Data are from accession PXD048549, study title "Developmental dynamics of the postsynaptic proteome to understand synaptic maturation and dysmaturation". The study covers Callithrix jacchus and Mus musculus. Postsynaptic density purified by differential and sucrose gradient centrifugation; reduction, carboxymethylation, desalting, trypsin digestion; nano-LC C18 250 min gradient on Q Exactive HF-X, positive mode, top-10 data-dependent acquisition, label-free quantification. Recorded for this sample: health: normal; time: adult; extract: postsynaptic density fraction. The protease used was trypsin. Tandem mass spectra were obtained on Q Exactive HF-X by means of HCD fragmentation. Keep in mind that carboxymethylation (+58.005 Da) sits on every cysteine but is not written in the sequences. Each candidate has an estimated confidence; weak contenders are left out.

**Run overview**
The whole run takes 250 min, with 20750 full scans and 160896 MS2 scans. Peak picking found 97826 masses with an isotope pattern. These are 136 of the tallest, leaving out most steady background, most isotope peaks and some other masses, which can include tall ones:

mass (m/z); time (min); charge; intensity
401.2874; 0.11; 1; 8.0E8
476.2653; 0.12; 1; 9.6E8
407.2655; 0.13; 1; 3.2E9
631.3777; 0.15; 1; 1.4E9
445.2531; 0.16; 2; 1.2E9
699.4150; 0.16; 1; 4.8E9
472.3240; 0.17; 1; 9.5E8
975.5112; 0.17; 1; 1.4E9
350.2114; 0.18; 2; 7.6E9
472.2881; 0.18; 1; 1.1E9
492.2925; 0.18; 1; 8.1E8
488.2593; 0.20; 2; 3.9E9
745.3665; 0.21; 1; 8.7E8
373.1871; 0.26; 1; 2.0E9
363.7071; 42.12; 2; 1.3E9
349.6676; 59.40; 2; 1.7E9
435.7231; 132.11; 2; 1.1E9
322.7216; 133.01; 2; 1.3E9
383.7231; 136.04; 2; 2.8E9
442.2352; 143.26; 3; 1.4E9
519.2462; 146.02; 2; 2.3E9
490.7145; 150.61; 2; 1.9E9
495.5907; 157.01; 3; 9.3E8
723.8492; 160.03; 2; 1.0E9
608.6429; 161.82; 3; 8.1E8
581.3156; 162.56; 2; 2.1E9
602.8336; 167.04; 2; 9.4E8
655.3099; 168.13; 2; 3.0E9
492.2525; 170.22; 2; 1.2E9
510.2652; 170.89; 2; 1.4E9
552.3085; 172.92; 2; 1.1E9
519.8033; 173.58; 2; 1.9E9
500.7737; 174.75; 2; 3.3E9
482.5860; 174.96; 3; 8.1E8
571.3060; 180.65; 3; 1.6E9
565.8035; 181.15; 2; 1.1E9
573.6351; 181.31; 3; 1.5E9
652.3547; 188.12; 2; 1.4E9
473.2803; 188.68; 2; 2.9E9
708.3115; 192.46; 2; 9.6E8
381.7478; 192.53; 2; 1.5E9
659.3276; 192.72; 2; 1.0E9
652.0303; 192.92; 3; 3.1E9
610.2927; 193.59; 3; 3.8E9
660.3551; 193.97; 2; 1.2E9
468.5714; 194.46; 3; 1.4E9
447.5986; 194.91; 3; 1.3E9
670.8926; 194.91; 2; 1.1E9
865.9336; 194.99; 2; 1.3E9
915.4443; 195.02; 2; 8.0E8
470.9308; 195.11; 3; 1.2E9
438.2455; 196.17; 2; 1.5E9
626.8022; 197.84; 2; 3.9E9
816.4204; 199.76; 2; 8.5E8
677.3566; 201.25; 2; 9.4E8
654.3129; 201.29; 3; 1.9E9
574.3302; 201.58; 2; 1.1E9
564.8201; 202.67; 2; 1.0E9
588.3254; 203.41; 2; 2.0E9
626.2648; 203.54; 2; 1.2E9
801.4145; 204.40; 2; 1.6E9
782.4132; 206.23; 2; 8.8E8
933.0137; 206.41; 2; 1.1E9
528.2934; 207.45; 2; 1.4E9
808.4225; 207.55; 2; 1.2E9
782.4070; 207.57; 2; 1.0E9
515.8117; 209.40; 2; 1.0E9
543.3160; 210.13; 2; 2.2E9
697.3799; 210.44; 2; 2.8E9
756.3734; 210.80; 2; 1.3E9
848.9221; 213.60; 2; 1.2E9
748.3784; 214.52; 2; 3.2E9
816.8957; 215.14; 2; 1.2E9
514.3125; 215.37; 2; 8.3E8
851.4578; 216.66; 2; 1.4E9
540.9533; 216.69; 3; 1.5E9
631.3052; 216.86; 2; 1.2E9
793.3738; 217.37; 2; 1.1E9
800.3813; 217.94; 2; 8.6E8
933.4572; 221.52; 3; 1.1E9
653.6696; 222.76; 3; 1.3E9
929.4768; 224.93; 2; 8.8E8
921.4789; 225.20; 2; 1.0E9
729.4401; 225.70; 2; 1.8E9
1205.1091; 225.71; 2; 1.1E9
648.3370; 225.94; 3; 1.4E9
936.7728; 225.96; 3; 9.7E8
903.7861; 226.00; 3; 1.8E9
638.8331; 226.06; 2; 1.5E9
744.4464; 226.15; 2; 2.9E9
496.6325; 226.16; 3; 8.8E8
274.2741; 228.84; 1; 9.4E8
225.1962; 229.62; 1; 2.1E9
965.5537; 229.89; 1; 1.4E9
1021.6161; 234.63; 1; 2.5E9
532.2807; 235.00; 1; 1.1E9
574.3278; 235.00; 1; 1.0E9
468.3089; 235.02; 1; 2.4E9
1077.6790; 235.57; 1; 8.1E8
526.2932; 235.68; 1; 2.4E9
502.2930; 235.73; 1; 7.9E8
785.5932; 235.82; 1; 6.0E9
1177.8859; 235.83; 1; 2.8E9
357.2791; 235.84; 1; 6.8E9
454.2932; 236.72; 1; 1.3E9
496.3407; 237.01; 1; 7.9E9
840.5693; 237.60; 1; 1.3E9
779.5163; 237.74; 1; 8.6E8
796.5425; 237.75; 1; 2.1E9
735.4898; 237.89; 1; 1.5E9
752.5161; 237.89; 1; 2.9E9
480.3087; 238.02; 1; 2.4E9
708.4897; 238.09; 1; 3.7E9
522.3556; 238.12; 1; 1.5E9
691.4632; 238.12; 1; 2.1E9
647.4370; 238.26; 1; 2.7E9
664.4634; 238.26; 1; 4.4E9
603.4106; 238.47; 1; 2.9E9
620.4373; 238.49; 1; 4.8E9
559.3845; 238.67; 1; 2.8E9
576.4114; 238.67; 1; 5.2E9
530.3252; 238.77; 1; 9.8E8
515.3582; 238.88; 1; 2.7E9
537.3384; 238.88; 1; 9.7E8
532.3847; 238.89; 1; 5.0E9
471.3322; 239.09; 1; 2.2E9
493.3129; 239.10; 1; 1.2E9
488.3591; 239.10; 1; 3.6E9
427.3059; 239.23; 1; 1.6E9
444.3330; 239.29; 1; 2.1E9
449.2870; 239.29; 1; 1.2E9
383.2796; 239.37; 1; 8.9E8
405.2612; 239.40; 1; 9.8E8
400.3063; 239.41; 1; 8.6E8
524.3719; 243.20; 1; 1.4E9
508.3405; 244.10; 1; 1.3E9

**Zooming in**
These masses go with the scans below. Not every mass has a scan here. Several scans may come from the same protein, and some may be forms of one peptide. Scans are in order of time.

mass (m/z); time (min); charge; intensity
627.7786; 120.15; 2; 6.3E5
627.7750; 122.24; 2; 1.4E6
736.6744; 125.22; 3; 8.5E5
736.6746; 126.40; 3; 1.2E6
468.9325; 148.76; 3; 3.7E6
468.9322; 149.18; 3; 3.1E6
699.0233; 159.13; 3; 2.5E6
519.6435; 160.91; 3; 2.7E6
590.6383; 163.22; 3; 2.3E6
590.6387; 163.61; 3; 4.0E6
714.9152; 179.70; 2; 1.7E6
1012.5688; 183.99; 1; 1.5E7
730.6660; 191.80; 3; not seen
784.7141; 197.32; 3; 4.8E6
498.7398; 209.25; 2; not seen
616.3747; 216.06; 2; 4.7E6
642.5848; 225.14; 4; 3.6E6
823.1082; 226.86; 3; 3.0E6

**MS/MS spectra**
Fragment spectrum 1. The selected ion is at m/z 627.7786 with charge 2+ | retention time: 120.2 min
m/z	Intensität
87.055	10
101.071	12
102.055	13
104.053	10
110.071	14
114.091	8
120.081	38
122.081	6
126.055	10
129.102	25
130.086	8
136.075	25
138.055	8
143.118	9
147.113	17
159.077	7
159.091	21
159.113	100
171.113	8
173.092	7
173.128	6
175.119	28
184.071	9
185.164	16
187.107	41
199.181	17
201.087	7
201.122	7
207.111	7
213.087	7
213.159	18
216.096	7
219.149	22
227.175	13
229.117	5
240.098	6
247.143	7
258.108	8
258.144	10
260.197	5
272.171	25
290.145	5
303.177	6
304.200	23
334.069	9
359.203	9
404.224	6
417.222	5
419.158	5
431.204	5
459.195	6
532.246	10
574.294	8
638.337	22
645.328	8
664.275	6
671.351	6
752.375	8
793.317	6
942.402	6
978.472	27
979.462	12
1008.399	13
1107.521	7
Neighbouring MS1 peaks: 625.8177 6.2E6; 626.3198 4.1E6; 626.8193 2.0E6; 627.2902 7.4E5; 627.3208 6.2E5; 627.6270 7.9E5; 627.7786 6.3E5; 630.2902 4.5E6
Putative peptide: VFSQENVCDR (confidence 90%)
Protein: CRACD like (CRACDL, A0A8I3VW19)
Marked peaks: {"120.081": "Imm-F", "175.119": "y1", "219.149": "a2", "1008.399": "y8", "102.055": "Imm-E", "101.071": "Imm-Q", "87.055": "Imm-N", "247.143": "b2", "793.317": "y6", "664.275": "y5", "290.145": "y2"}

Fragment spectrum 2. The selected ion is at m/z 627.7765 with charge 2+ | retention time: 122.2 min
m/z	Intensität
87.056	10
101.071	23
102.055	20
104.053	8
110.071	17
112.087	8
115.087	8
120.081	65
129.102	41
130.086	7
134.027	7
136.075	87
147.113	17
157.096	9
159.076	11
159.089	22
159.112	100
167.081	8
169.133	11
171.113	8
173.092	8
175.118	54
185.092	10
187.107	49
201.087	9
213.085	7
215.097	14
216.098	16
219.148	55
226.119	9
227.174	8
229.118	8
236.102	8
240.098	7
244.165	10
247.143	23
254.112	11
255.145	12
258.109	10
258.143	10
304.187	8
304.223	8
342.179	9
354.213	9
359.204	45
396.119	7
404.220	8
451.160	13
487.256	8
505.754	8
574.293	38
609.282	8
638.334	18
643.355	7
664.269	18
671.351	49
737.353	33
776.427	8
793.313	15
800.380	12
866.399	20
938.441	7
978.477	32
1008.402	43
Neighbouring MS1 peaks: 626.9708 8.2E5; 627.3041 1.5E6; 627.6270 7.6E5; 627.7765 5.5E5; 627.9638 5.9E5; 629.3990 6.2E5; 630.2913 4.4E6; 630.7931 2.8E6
The same precursor as scan 1, but 2 min later. Recurring here: scan 1's b2, y1, y5, y6 and y8.
Putative peptide: VFSQENVCDR (confidence 99%)
Protein: CRACD like (CRACDL, A0A8I3VW19)
Marked peaks: {"120.081": "Imm-F", "219.148": "a2", "175.118": "y1", "1008.402": "y8", "101.071": "Imm-Q", "247.143": "b2", "102.055": "Imm-E", "664.269": "y5", "793.313": "y6", "451.160": "y3", "87.056": "Imm-N", "112.087": "Imm-R-NH3"}

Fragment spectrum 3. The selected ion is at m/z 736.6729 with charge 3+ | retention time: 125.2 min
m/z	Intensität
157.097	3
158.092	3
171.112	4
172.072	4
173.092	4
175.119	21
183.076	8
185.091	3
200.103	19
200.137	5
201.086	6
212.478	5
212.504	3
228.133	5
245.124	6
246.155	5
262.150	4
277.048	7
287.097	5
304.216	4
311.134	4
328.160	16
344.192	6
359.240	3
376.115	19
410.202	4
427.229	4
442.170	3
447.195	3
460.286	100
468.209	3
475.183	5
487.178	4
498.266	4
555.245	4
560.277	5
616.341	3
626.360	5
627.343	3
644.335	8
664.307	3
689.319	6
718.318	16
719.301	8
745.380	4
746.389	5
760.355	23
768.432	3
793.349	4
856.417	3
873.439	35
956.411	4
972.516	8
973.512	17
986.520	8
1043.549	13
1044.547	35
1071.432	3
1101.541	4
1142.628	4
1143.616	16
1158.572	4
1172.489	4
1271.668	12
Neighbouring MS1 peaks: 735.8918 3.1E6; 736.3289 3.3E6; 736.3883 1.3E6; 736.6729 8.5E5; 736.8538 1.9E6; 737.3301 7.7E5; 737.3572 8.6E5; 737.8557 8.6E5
Putative peptide: SPPGEPGPCSSNAEAAAPERPK via the M+1 peak (confidence 50%); alternatively RQDM(+15.99)PKPSEAARCCSGLAR (confidence 15%)
More than one sequence is compatible with the scan.
Protein: CRACD like (CRACDL, A0A8I3VW19), if the peptide is right
Marked peaks for the leading candidate: {"626.360": "y5", "157.097": "a2", "468.209": "b5", "768.432": "y7", "185.091": "b2"}

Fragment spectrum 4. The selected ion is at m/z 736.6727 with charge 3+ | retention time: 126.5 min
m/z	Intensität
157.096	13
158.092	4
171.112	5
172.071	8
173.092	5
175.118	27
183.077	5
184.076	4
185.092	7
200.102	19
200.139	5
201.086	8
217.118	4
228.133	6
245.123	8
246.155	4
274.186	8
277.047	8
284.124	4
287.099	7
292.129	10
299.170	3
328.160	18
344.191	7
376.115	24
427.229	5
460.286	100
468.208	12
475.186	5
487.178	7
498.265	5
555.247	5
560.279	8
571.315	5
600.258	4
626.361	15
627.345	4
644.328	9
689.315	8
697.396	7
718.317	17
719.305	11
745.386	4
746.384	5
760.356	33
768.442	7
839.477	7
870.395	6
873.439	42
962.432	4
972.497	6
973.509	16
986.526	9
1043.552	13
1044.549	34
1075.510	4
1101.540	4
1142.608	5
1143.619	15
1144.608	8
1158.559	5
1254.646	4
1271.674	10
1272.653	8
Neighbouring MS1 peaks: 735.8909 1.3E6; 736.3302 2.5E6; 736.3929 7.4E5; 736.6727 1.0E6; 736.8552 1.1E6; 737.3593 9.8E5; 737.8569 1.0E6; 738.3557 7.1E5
Putative peptide: SPPGEPGPCSSNAEAAAPERPK via the M+1 peak (confidence 90%)
Protein: CRACD like (CRACDL, A0A8I3VW19)
Marked peaks: {"626.361": "y5", "157.096": "a2", "468.208": "b5", "768.442": "y7", "839.477": "y8", "697.396": "y6", "185.092": "b2", "870.395": "y17^2"}

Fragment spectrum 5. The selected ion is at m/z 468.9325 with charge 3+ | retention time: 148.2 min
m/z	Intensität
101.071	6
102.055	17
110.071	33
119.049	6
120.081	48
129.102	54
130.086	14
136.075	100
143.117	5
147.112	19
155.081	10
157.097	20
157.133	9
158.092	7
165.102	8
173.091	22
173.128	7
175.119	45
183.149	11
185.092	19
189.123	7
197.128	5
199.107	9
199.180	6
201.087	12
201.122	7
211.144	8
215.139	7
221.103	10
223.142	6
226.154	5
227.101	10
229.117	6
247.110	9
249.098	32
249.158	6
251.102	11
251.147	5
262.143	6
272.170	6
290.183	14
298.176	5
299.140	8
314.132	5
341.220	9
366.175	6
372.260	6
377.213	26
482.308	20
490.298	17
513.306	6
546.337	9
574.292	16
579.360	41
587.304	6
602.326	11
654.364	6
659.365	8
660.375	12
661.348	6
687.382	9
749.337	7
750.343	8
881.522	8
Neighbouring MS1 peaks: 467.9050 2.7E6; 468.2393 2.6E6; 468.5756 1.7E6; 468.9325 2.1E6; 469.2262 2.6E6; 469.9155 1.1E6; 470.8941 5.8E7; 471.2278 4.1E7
Putative peptide: SPEPLSSKPPLPR (confidence 99%)
Protein: CRACD like (CRACDL, A0A8I3VW19)
Marked peaks: {"175.119": "y1", "579.360": "y5", "482.308": "y4", "157.097": "a2", "185.092": "b2", "102.055": "Imm-E", "290.183": "y5^2", "881.522": "y8", "158.092": "y1-NH3", "272.170": "y2", "513.306": "int(PLSSK)", "314.132": "b3", "298.176": "int(PLS)"}

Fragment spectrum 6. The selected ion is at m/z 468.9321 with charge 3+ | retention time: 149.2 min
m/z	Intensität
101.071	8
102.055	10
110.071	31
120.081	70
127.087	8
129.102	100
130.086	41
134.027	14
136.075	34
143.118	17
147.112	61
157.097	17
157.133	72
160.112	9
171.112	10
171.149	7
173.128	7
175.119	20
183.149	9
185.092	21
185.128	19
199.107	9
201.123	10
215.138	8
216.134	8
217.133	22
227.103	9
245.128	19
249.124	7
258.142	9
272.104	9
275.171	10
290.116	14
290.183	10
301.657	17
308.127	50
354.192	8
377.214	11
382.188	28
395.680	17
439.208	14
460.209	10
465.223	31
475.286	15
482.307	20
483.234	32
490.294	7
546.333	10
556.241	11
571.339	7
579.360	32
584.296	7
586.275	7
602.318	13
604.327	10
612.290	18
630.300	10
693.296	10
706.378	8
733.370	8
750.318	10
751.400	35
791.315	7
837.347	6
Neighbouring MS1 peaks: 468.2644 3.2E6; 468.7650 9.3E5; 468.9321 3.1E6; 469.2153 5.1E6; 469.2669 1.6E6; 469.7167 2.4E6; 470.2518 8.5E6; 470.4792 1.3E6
Same precursor as scan 5. Shared peaks include scan 5's b2, y1, y4, y5 and y5^2.
Putative peptide: SPEPLSSKPPLPR (confidence 90%)
Protein: CRACD like (CRACDL, A0A8I3VW19)
Marked peaks: {"579.360": "y5", "185.092": "b2", "175.119": "y1", "482.307": "y4", "157.097": "a2", "290.183": "y5^2", "102.055": "Imm-E", "546.333": "y10^2"}

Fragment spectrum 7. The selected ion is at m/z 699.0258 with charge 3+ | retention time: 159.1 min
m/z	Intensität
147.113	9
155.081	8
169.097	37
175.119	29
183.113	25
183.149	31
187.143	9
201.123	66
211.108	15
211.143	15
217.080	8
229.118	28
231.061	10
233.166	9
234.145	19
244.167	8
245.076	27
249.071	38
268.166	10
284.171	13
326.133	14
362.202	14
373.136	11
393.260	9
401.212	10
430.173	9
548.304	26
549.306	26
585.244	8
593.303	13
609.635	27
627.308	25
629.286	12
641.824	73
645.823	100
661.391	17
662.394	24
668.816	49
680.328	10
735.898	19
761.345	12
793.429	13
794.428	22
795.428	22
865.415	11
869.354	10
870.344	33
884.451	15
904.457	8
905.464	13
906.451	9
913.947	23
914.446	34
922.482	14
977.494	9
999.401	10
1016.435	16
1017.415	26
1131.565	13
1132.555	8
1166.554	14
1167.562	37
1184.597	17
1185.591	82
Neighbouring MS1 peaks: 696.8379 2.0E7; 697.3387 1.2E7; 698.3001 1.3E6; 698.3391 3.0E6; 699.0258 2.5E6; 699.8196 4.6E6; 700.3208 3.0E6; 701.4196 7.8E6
Putative peptide: APVPPDEEKGPPGPVPEPER via the M+1 peak (confidence 90%)
Protein: CRACD like (CRACDL, A0A8I3VW19)
Marked peaks: {"169.097": "b2", "914.446": "y17^2+i", "175.119": "y1", "609.635": "y17^3", "627.308": "y5", "913.947": "y17^2", "1131.565": "y11", "865.415": "y16^2", "268.166": "b3", "401.212": "y3", "977.494": "y9"}

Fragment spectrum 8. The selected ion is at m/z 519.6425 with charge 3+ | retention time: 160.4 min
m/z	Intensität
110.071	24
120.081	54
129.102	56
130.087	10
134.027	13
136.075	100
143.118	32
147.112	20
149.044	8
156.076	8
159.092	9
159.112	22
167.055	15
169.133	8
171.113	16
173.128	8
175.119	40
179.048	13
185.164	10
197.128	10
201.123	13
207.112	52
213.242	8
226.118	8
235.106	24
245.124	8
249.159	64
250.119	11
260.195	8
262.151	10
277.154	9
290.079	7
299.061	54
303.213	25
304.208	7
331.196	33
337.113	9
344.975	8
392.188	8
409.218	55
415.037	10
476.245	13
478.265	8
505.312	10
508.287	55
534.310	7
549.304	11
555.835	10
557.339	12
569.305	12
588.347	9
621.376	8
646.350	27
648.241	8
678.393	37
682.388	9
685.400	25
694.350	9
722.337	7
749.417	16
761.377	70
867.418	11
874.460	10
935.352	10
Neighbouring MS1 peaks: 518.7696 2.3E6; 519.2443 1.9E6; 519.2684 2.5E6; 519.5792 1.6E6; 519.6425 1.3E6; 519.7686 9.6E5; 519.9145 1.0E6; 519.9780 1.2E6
Putative peptide: SFLVTPVKPAVDRK (confidence 99%)
Protein: CRACD like (CRACDL, A0A8I3VW19)
Marked peaks: {"129.102": "y1-H2O", "120.081": "Imm-F", "207.112": "a2", "685.400": "y6", "303.213": "y2", "235.106": "b2", "147.112": "y1", "505.312": "y9^2", "555.835": "y10^2", "130.087": "y1-NH3", "588.347": "y5"}
Likely interfering peptide: DKSDSDTEGLVFSR, 3+, precursor 519.24. Ions: y1 175.119, y2 262.151, y3 409.218, y4 508.287, y5 621.376, y6 678.393, b9 935.352

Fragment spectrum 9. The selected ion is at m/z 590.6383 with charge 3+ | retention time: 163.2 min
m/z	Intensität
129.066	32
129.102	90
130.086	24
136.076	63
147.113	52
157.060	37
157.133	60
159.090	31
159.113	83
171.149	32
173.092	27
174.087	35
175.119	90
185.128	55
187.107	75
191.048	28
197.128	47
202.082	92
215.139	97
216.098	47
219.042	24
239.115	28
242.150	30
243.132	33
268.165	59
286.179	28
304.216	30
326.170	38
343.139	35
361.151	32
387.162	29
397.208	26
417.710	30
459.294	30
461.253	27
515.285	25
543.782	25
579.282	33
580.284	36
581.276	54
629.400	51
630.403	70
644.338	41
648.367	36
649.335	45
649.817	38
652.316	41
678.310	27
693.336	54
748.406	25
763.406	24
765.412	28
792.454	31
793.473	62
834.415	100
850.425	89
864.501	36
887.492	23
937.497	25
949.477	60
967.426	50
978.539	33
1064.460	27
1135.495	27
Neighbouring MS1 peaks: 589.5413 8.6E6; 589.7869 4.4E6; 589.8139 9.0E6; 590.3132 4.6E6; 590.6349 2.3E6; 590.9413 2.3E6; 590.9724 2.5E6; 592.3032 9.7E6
Putative peptide: VSVVSPDHVSDSTVSVR (confidence 99%)
Protein: CRACD like (CRACDL, A0A8I3VW19)
Marked peaks: {"175.119": "y1", "850.425": "y8", "159.113": "a2", "187.107": "b2", "949.477": "y9", "268.165": "b3-H2O", "693.336": "y13^2", "649.817": "y12^2", "648.367": "y6", "286.179": "b3", "543.782": "y10^2", "763.406": "y7"}

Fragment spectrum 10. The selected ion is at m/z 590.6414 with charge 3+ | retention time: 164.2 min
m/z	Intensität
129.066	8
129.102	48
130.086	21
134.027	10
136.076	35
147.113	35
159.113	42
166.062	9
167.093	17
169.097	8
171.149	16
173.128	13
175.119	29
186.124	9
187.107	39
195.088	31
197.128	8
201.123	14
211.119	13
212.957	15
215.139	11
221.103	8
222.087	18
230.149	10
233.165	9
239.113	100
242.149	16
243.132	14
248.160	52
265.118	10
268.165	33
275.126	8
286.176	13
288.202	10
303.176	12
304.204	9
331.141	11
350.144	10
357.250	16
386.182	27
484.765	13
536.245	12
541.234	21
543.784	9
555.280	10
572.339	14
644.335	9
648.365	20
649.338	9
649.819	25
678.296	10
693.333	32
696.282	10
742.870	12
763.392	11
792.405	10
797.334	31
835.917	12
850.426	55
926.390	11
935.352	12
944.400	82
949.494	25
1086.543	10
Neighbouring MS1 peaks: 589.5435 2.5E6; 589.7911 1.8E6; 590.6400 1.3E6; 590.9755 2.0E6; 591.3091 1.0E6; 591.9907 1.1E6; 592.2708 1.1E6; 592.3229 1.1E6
Same precursor as scan 9. Recurring here: that scan's y1, y6, y7, y8, y9, y10^2, y12^2 and y13^2.
Putative peptide: VSVVSPDHVSDSTVSVR (confidence 99%)
Protein: CRACD like (CRACDL, A0A8I3VW19)
Marked peaks: {"850.426": "y8", "159.113": "a2", "187.107": "b2", "268.165": "b3-H2O", "693.333": "y13^2", "175.119": "y1", "949.494": "y9", "649.819": "y12^2", "648.365": "y6", "286.176": "b3", "835.917": "y16^2", "536.245": "int(PDHVS)", "742.870": "y14^2", "763.392": "y7", "792.405": "y15^2", "350.144": "int(PDH)", "1086.543": "y10", "543.784": "y10^2", "169.097": "b2-H2O"}

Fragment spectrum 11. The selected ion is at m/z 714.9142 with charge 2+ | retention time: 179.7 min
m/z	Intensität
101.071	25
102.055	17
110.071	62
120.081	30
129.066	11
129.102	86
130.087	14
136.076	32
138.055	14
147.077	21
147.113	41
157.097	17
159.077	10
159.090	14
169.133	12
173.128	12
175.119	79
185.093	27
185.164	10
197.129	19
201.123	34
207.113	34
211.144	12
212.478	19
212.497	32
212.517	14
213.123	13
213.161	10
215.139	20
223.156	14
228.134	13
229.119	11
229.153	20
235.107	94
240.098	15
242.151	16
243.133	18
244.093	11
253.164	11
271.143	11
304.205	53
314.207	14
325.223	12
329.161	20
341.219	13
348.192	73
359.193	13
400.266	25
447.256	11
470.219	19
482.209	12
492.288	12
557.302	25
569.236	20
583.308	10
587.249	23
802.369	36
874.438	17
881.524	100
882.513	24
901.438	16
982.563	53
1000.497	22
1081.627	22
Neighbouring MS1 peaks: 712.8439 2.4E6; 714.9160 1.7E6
Relative to scan 8, the neutral mass is about 128.09 Da lighter. Shared peaks include that scan's b2. Shifted by that mass: that scan's y2 to 175.119 (y1 here), y6 to 557.302 (y5 here).
Putative peptide: SFLVTPVKPAVDR (confidence 85%)
Protein: CRACD like (CRACDL, A0A8I3VW19)
Marked peaks: {"881.524": "y8", "235.107": "b2", "175.119": "y1", "348.192": "b3", "982.563": "y9", "207.113": "a2", "120.081": "Imm-F", "557.302": "y5", "1081.627": "y10", "314.207": "int(LVT)", "325.223": "int(PVK)", "447.256": "b4"}

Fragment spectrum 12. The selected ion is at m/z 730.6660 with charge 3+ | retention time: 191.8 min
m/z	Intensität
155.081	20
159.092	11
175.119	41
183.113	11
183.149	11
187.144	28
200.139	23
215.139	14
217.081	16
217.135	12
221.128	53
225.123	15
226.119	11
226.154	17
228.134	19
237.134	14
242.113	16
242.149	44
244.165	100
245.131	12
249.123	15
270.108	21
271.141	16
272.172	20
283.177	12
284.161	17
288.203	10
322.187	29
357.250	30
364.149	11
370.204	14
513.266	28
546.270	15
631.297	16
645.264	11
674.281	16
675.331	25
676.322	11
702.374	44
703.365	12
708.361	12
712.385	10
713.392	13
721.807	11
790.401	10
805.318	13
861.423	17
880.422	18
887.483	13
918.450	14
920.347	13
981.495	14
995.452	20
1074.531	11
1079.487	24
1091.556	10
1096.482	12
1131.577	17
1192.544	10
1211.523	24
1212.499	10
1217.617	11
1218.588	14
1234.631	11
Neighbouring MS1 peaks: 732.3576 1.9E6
Putative peptide: LQQNPGKFDELDMCPGDPK (confidence 90%)
Protein: TBC1 domain family member 10A (TBC1D10A, F6SVD3)
Marked peaks: {"244.165": "y2", "242.149": "b2", "513.266": "y5", "270.108": "int(PGD)", "226.154": "y2-H2O", "674.281": "y6", "225.123": "b2-NH3", "370.204": "b3", "805.318": "y7", "920.347": "y8", "283.177": "int(PGK)"}

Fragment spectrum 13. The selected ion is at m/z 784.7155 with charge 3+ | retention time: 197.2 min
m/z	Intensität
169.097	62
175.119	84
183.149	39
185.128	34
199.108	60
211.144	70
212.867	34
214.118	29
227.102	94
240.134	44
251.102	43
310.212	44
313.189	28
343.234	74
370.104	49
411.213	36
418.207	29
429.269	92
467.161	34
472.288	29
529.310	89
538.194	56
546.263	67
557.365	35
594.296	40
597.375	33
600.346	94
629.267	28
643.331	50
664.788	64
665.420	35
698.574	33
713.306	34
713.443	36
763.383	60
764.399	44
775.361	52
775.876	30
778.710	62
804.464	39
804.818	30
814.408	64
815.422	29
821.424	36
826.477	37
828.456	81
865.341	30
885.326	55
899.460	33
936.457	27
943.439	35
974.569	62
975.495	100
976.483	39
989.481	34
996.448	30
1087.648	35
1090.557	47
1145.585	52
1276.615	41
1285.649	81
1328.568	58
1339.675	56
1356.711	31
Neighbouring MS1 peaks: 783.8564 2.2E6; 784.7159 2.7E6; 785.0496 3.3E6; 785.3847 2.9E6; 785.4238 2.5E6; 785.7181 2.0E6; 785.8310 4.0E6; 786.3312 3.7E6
Putative peptide: QPCPAAQELAPSEDRNPFPVK (confidence 60%)
Protein: CRACD like (CRACDL, A0A8I3VW19), if the peptide is right
Marked peaks: {"1285.649": "y11", "343.234": "y3", "778.710": "precursor-H2O^3", "538.194": "b5-NH3", "1339.675": "y12-NH3", "643.331": "y11^2", "370.104": "b3-NH3", "467.161": "b4-NH3", "899.460": "y16^2", "865.341": "b8-H2O", "996.448": "b9"}
Likely interfering peptide: RDVLITQMGTAQSVGLKPGPVPEPGAEPHR, 4+, precursor 785.17. Ions: y1 175.119, b5 597.375, y7 763.383, b7 826.477, y9 989.481

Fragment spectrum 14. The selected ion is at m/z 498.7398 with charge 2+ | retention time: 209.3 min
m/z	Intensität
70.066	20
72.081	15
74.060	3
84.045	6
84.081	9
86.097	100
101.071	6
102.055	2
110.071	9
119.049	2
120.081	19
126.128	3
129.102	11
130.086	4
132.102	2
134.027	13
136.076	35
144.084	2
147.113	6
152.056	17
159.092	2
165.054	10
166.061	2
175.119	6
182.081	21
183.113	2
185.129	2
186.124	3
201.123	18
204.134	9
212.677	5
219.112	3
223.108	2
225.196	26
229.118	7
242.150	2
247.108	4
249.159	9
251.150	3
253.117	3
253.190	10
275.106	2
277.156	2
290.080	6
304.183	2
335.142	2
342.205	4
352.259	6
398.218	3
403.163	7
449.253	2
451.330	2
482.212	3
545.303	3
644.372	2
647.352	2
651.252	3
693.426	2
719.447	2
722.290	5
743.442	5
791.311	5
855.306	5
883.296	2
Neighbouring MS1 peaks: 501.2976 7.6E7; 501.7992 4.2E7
Putative peptide: unknown

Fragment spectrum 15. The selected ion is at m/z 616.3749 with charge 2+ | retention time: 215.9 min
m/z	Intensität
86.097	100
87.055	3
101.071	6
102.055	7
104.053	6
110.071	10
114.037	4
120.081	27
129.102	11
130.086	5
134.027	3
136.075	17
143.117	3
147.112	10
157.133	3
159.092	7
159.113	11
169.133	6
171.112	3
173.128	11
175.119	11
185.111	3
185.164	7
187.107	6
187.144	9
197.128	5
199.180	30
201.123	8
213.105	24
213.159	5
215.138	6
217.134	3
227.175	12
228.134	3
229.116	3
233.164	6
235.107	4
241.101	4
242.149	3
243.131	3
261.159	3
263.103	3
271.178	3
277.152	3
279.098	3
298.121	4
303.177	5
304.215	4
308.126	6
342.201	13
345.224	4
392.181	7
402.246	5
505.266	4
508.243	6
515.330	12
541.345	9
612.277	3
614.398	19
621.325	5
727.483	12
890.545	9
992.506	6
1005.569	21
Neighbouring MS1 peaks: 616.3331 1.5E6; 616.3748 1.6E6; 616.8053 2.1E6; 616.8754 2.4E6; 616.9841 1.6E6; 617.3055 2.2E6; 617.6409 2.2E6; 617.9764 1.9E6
Putative peptide: LLDYLVIVGAR (confidence 99%)
Protein: MAP kinase-activating death domain protein (MADD, F7E459)
Marked peaks: {"86.097": "Imm-L/I", "199.180": "a2", "1005.569": "y9", "614.398": "y6", "136.075": "Imm-Y", "342.201": "b3", "727.483": "y7", "227.175": "b2", "515.330": "y5", "175.119": "y1", "890.545": "y8", "201.123": "int(LD-CO)", "392.181": "int(LDY)", "185.164": "int(LV-CO)", "402.246": "y4", "303.177": "y3", "213.159": "int(LV)", "505.266": "b4", "279.098": "int(DY)", "229.116": "int(LD)", "277.152": "int(YL)", "228.134": "int(VGA)"}

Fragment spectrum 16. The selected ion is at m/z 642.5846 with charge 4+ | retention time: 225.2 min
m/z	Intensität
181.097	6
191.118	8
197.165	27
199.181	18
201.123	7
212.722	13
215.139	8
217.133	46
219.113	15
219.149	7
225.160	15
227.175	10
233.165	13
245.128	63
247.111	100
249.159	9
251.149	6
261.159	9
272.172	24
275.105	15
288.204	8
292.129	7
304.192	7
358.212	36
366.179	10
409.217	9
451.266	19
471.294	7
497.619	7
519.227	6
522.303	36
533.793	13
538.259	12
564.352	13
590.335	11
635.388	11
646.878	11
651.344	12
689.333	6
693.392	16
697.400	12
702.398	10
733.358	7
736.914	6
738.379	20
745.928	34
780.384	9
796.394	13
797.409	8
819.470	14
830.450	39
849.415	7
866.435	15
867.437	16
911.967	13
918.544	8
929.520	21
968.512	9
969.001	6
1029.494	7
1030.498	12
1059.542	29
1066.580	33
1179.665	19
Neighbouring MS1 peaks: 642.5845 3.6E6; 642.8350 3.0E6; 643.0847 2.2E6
Putative peptide: CLPFIIGCNPTILHVHELYIR (confidence 99%)
Protein: Protein-serine/threonine kinase (BCKDK, U3EU98)
Marked peaks: {"247.111": "a2", "830.450": "y6", "358.212": "int(LPF)", "745.928": "y12^2", "1066.580": "y8", "929.520": "y7", "451.266": "y3", "1179.665": "y9", "693.392": "y5", "275.105": "b2", "564.352": "y4", "533.793": "y8^2", "911.967": "y15^2", "697.400": "y11^2", "646.878": "y10^2", "590.335": "y9^2", "366.179": "int(VHE)", "968.512": "y16^2", "288.204": "y2", "497.619": "y12^3", "471.294": "int(LPFI)", "689.333": "int(PFIIGC)", "519.227": "b4"}

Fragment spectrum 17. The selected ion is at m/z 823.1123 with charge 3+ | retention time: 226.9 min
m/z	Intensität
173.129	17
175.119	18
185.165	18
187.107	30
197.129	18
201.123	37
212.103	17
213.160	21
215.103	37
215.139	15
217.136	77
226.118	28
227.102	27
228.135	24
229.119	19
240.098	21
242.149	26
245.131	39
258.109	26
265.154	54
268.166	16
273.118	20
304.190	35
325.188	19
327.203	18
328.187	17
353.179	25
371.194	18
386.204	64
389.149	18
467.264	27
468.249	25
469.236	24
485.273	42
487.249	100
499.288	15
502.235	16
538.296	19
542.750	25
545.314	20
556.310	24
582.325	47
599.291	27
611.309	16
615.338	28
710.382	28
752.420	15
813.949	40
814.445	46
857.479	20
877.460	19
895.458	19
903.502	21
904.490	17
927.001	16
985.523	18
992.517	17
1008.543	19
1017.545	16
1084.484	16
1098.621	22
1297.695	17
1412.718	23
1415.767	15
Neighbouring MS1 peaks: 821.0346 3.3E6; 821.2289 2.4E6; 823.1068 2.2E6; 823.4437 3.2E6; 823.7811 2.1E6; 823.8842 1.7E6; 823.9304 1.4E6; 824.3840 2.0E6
Putative peptide: LMEQLVDILDAQLQELKPNEK (confidence 99%)
Protein: Adhesion G protein-coupled receptor L2 (ADGRL2, A0A2R8NDL4)
Marked peaks: {"487.249": "y4", "217.136": "a2", "245.131": "b2", "615.338": "y5", "469.236": "y4-H2O", "1412.718": "y12", "1098.621": "y9", "857.479": "y7", "877.460": "y15^2", "389.149": "int(MEQ)", "985.523": "y8", "328.187": "int(LVD)", "1297.695": "y11", "927.001": "y16^2", "502.235": "b4", "499.288": "int(QELK)"}

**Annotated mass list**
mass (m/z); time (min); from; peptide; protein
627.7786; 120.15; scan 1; VFSQENVCDR; CRACDL
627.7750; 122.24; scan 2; VFSQENVCDR; CRACDL
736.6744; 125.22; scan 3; SPPGEPGPCSSNAEAAAPERPK via the M+1 peak (uncertain); CRACDL, if the peptide is right
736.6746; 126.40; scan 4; SPPGEPGPCSSNAEAAAPERPK via the M+1 peak; CRACDL
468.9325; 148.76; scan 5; SPEPLSSKPPLPR; CRACDL
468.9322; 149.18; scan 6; SPEPLSSKPPLPR; CRACDL
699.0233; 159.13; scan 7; APVPPDEEKGPPGPVPEPER via the M+1 peak; CRACDL
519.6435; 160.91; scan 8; SFLVTPVKPAVDRK; CRACDL
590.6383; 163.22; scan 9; VSVVSPDHVSDSTVSVR; CRACDL
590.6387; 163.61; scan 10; VSVVSPDHVSDSTVSVR; CRACDL
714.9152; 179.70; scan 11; SFLVTPVKPAVDR; CRACDL
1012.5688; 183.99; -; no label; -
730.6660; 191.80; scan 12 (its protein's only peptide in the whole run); LQQNPGKFDELDMCPGDPK; TBC1D10A (rests on one peptide)
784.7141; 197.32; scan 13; QPCPAAQELAPSEDRNPFPVK (uncertain); CRACDL, if the peptide is right
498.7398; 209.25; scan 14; no label; -
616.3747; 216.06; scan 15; LLDYLVIVGAR; MADD
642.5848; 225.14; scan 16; CLPFIIGCNPTILHVHELYIR; BCKDK
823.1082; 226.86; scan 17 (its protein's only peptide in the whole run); LMEQLVDILDAQLQELKPNEK; ADGRL2 (rests on one peptide)

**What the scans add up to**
- Scans 1, 2, 4, 5, 6, 7, 8, 9, 10 and 11: 7 peptides of CRACD like (CRACDL, A0A8I3VW19). These scans cover residues 247-256, 317-333, 579-598, 725-746, 949-961 and 1078-1091 of its 1159 residues. Scans 3 and 13 may belong here too.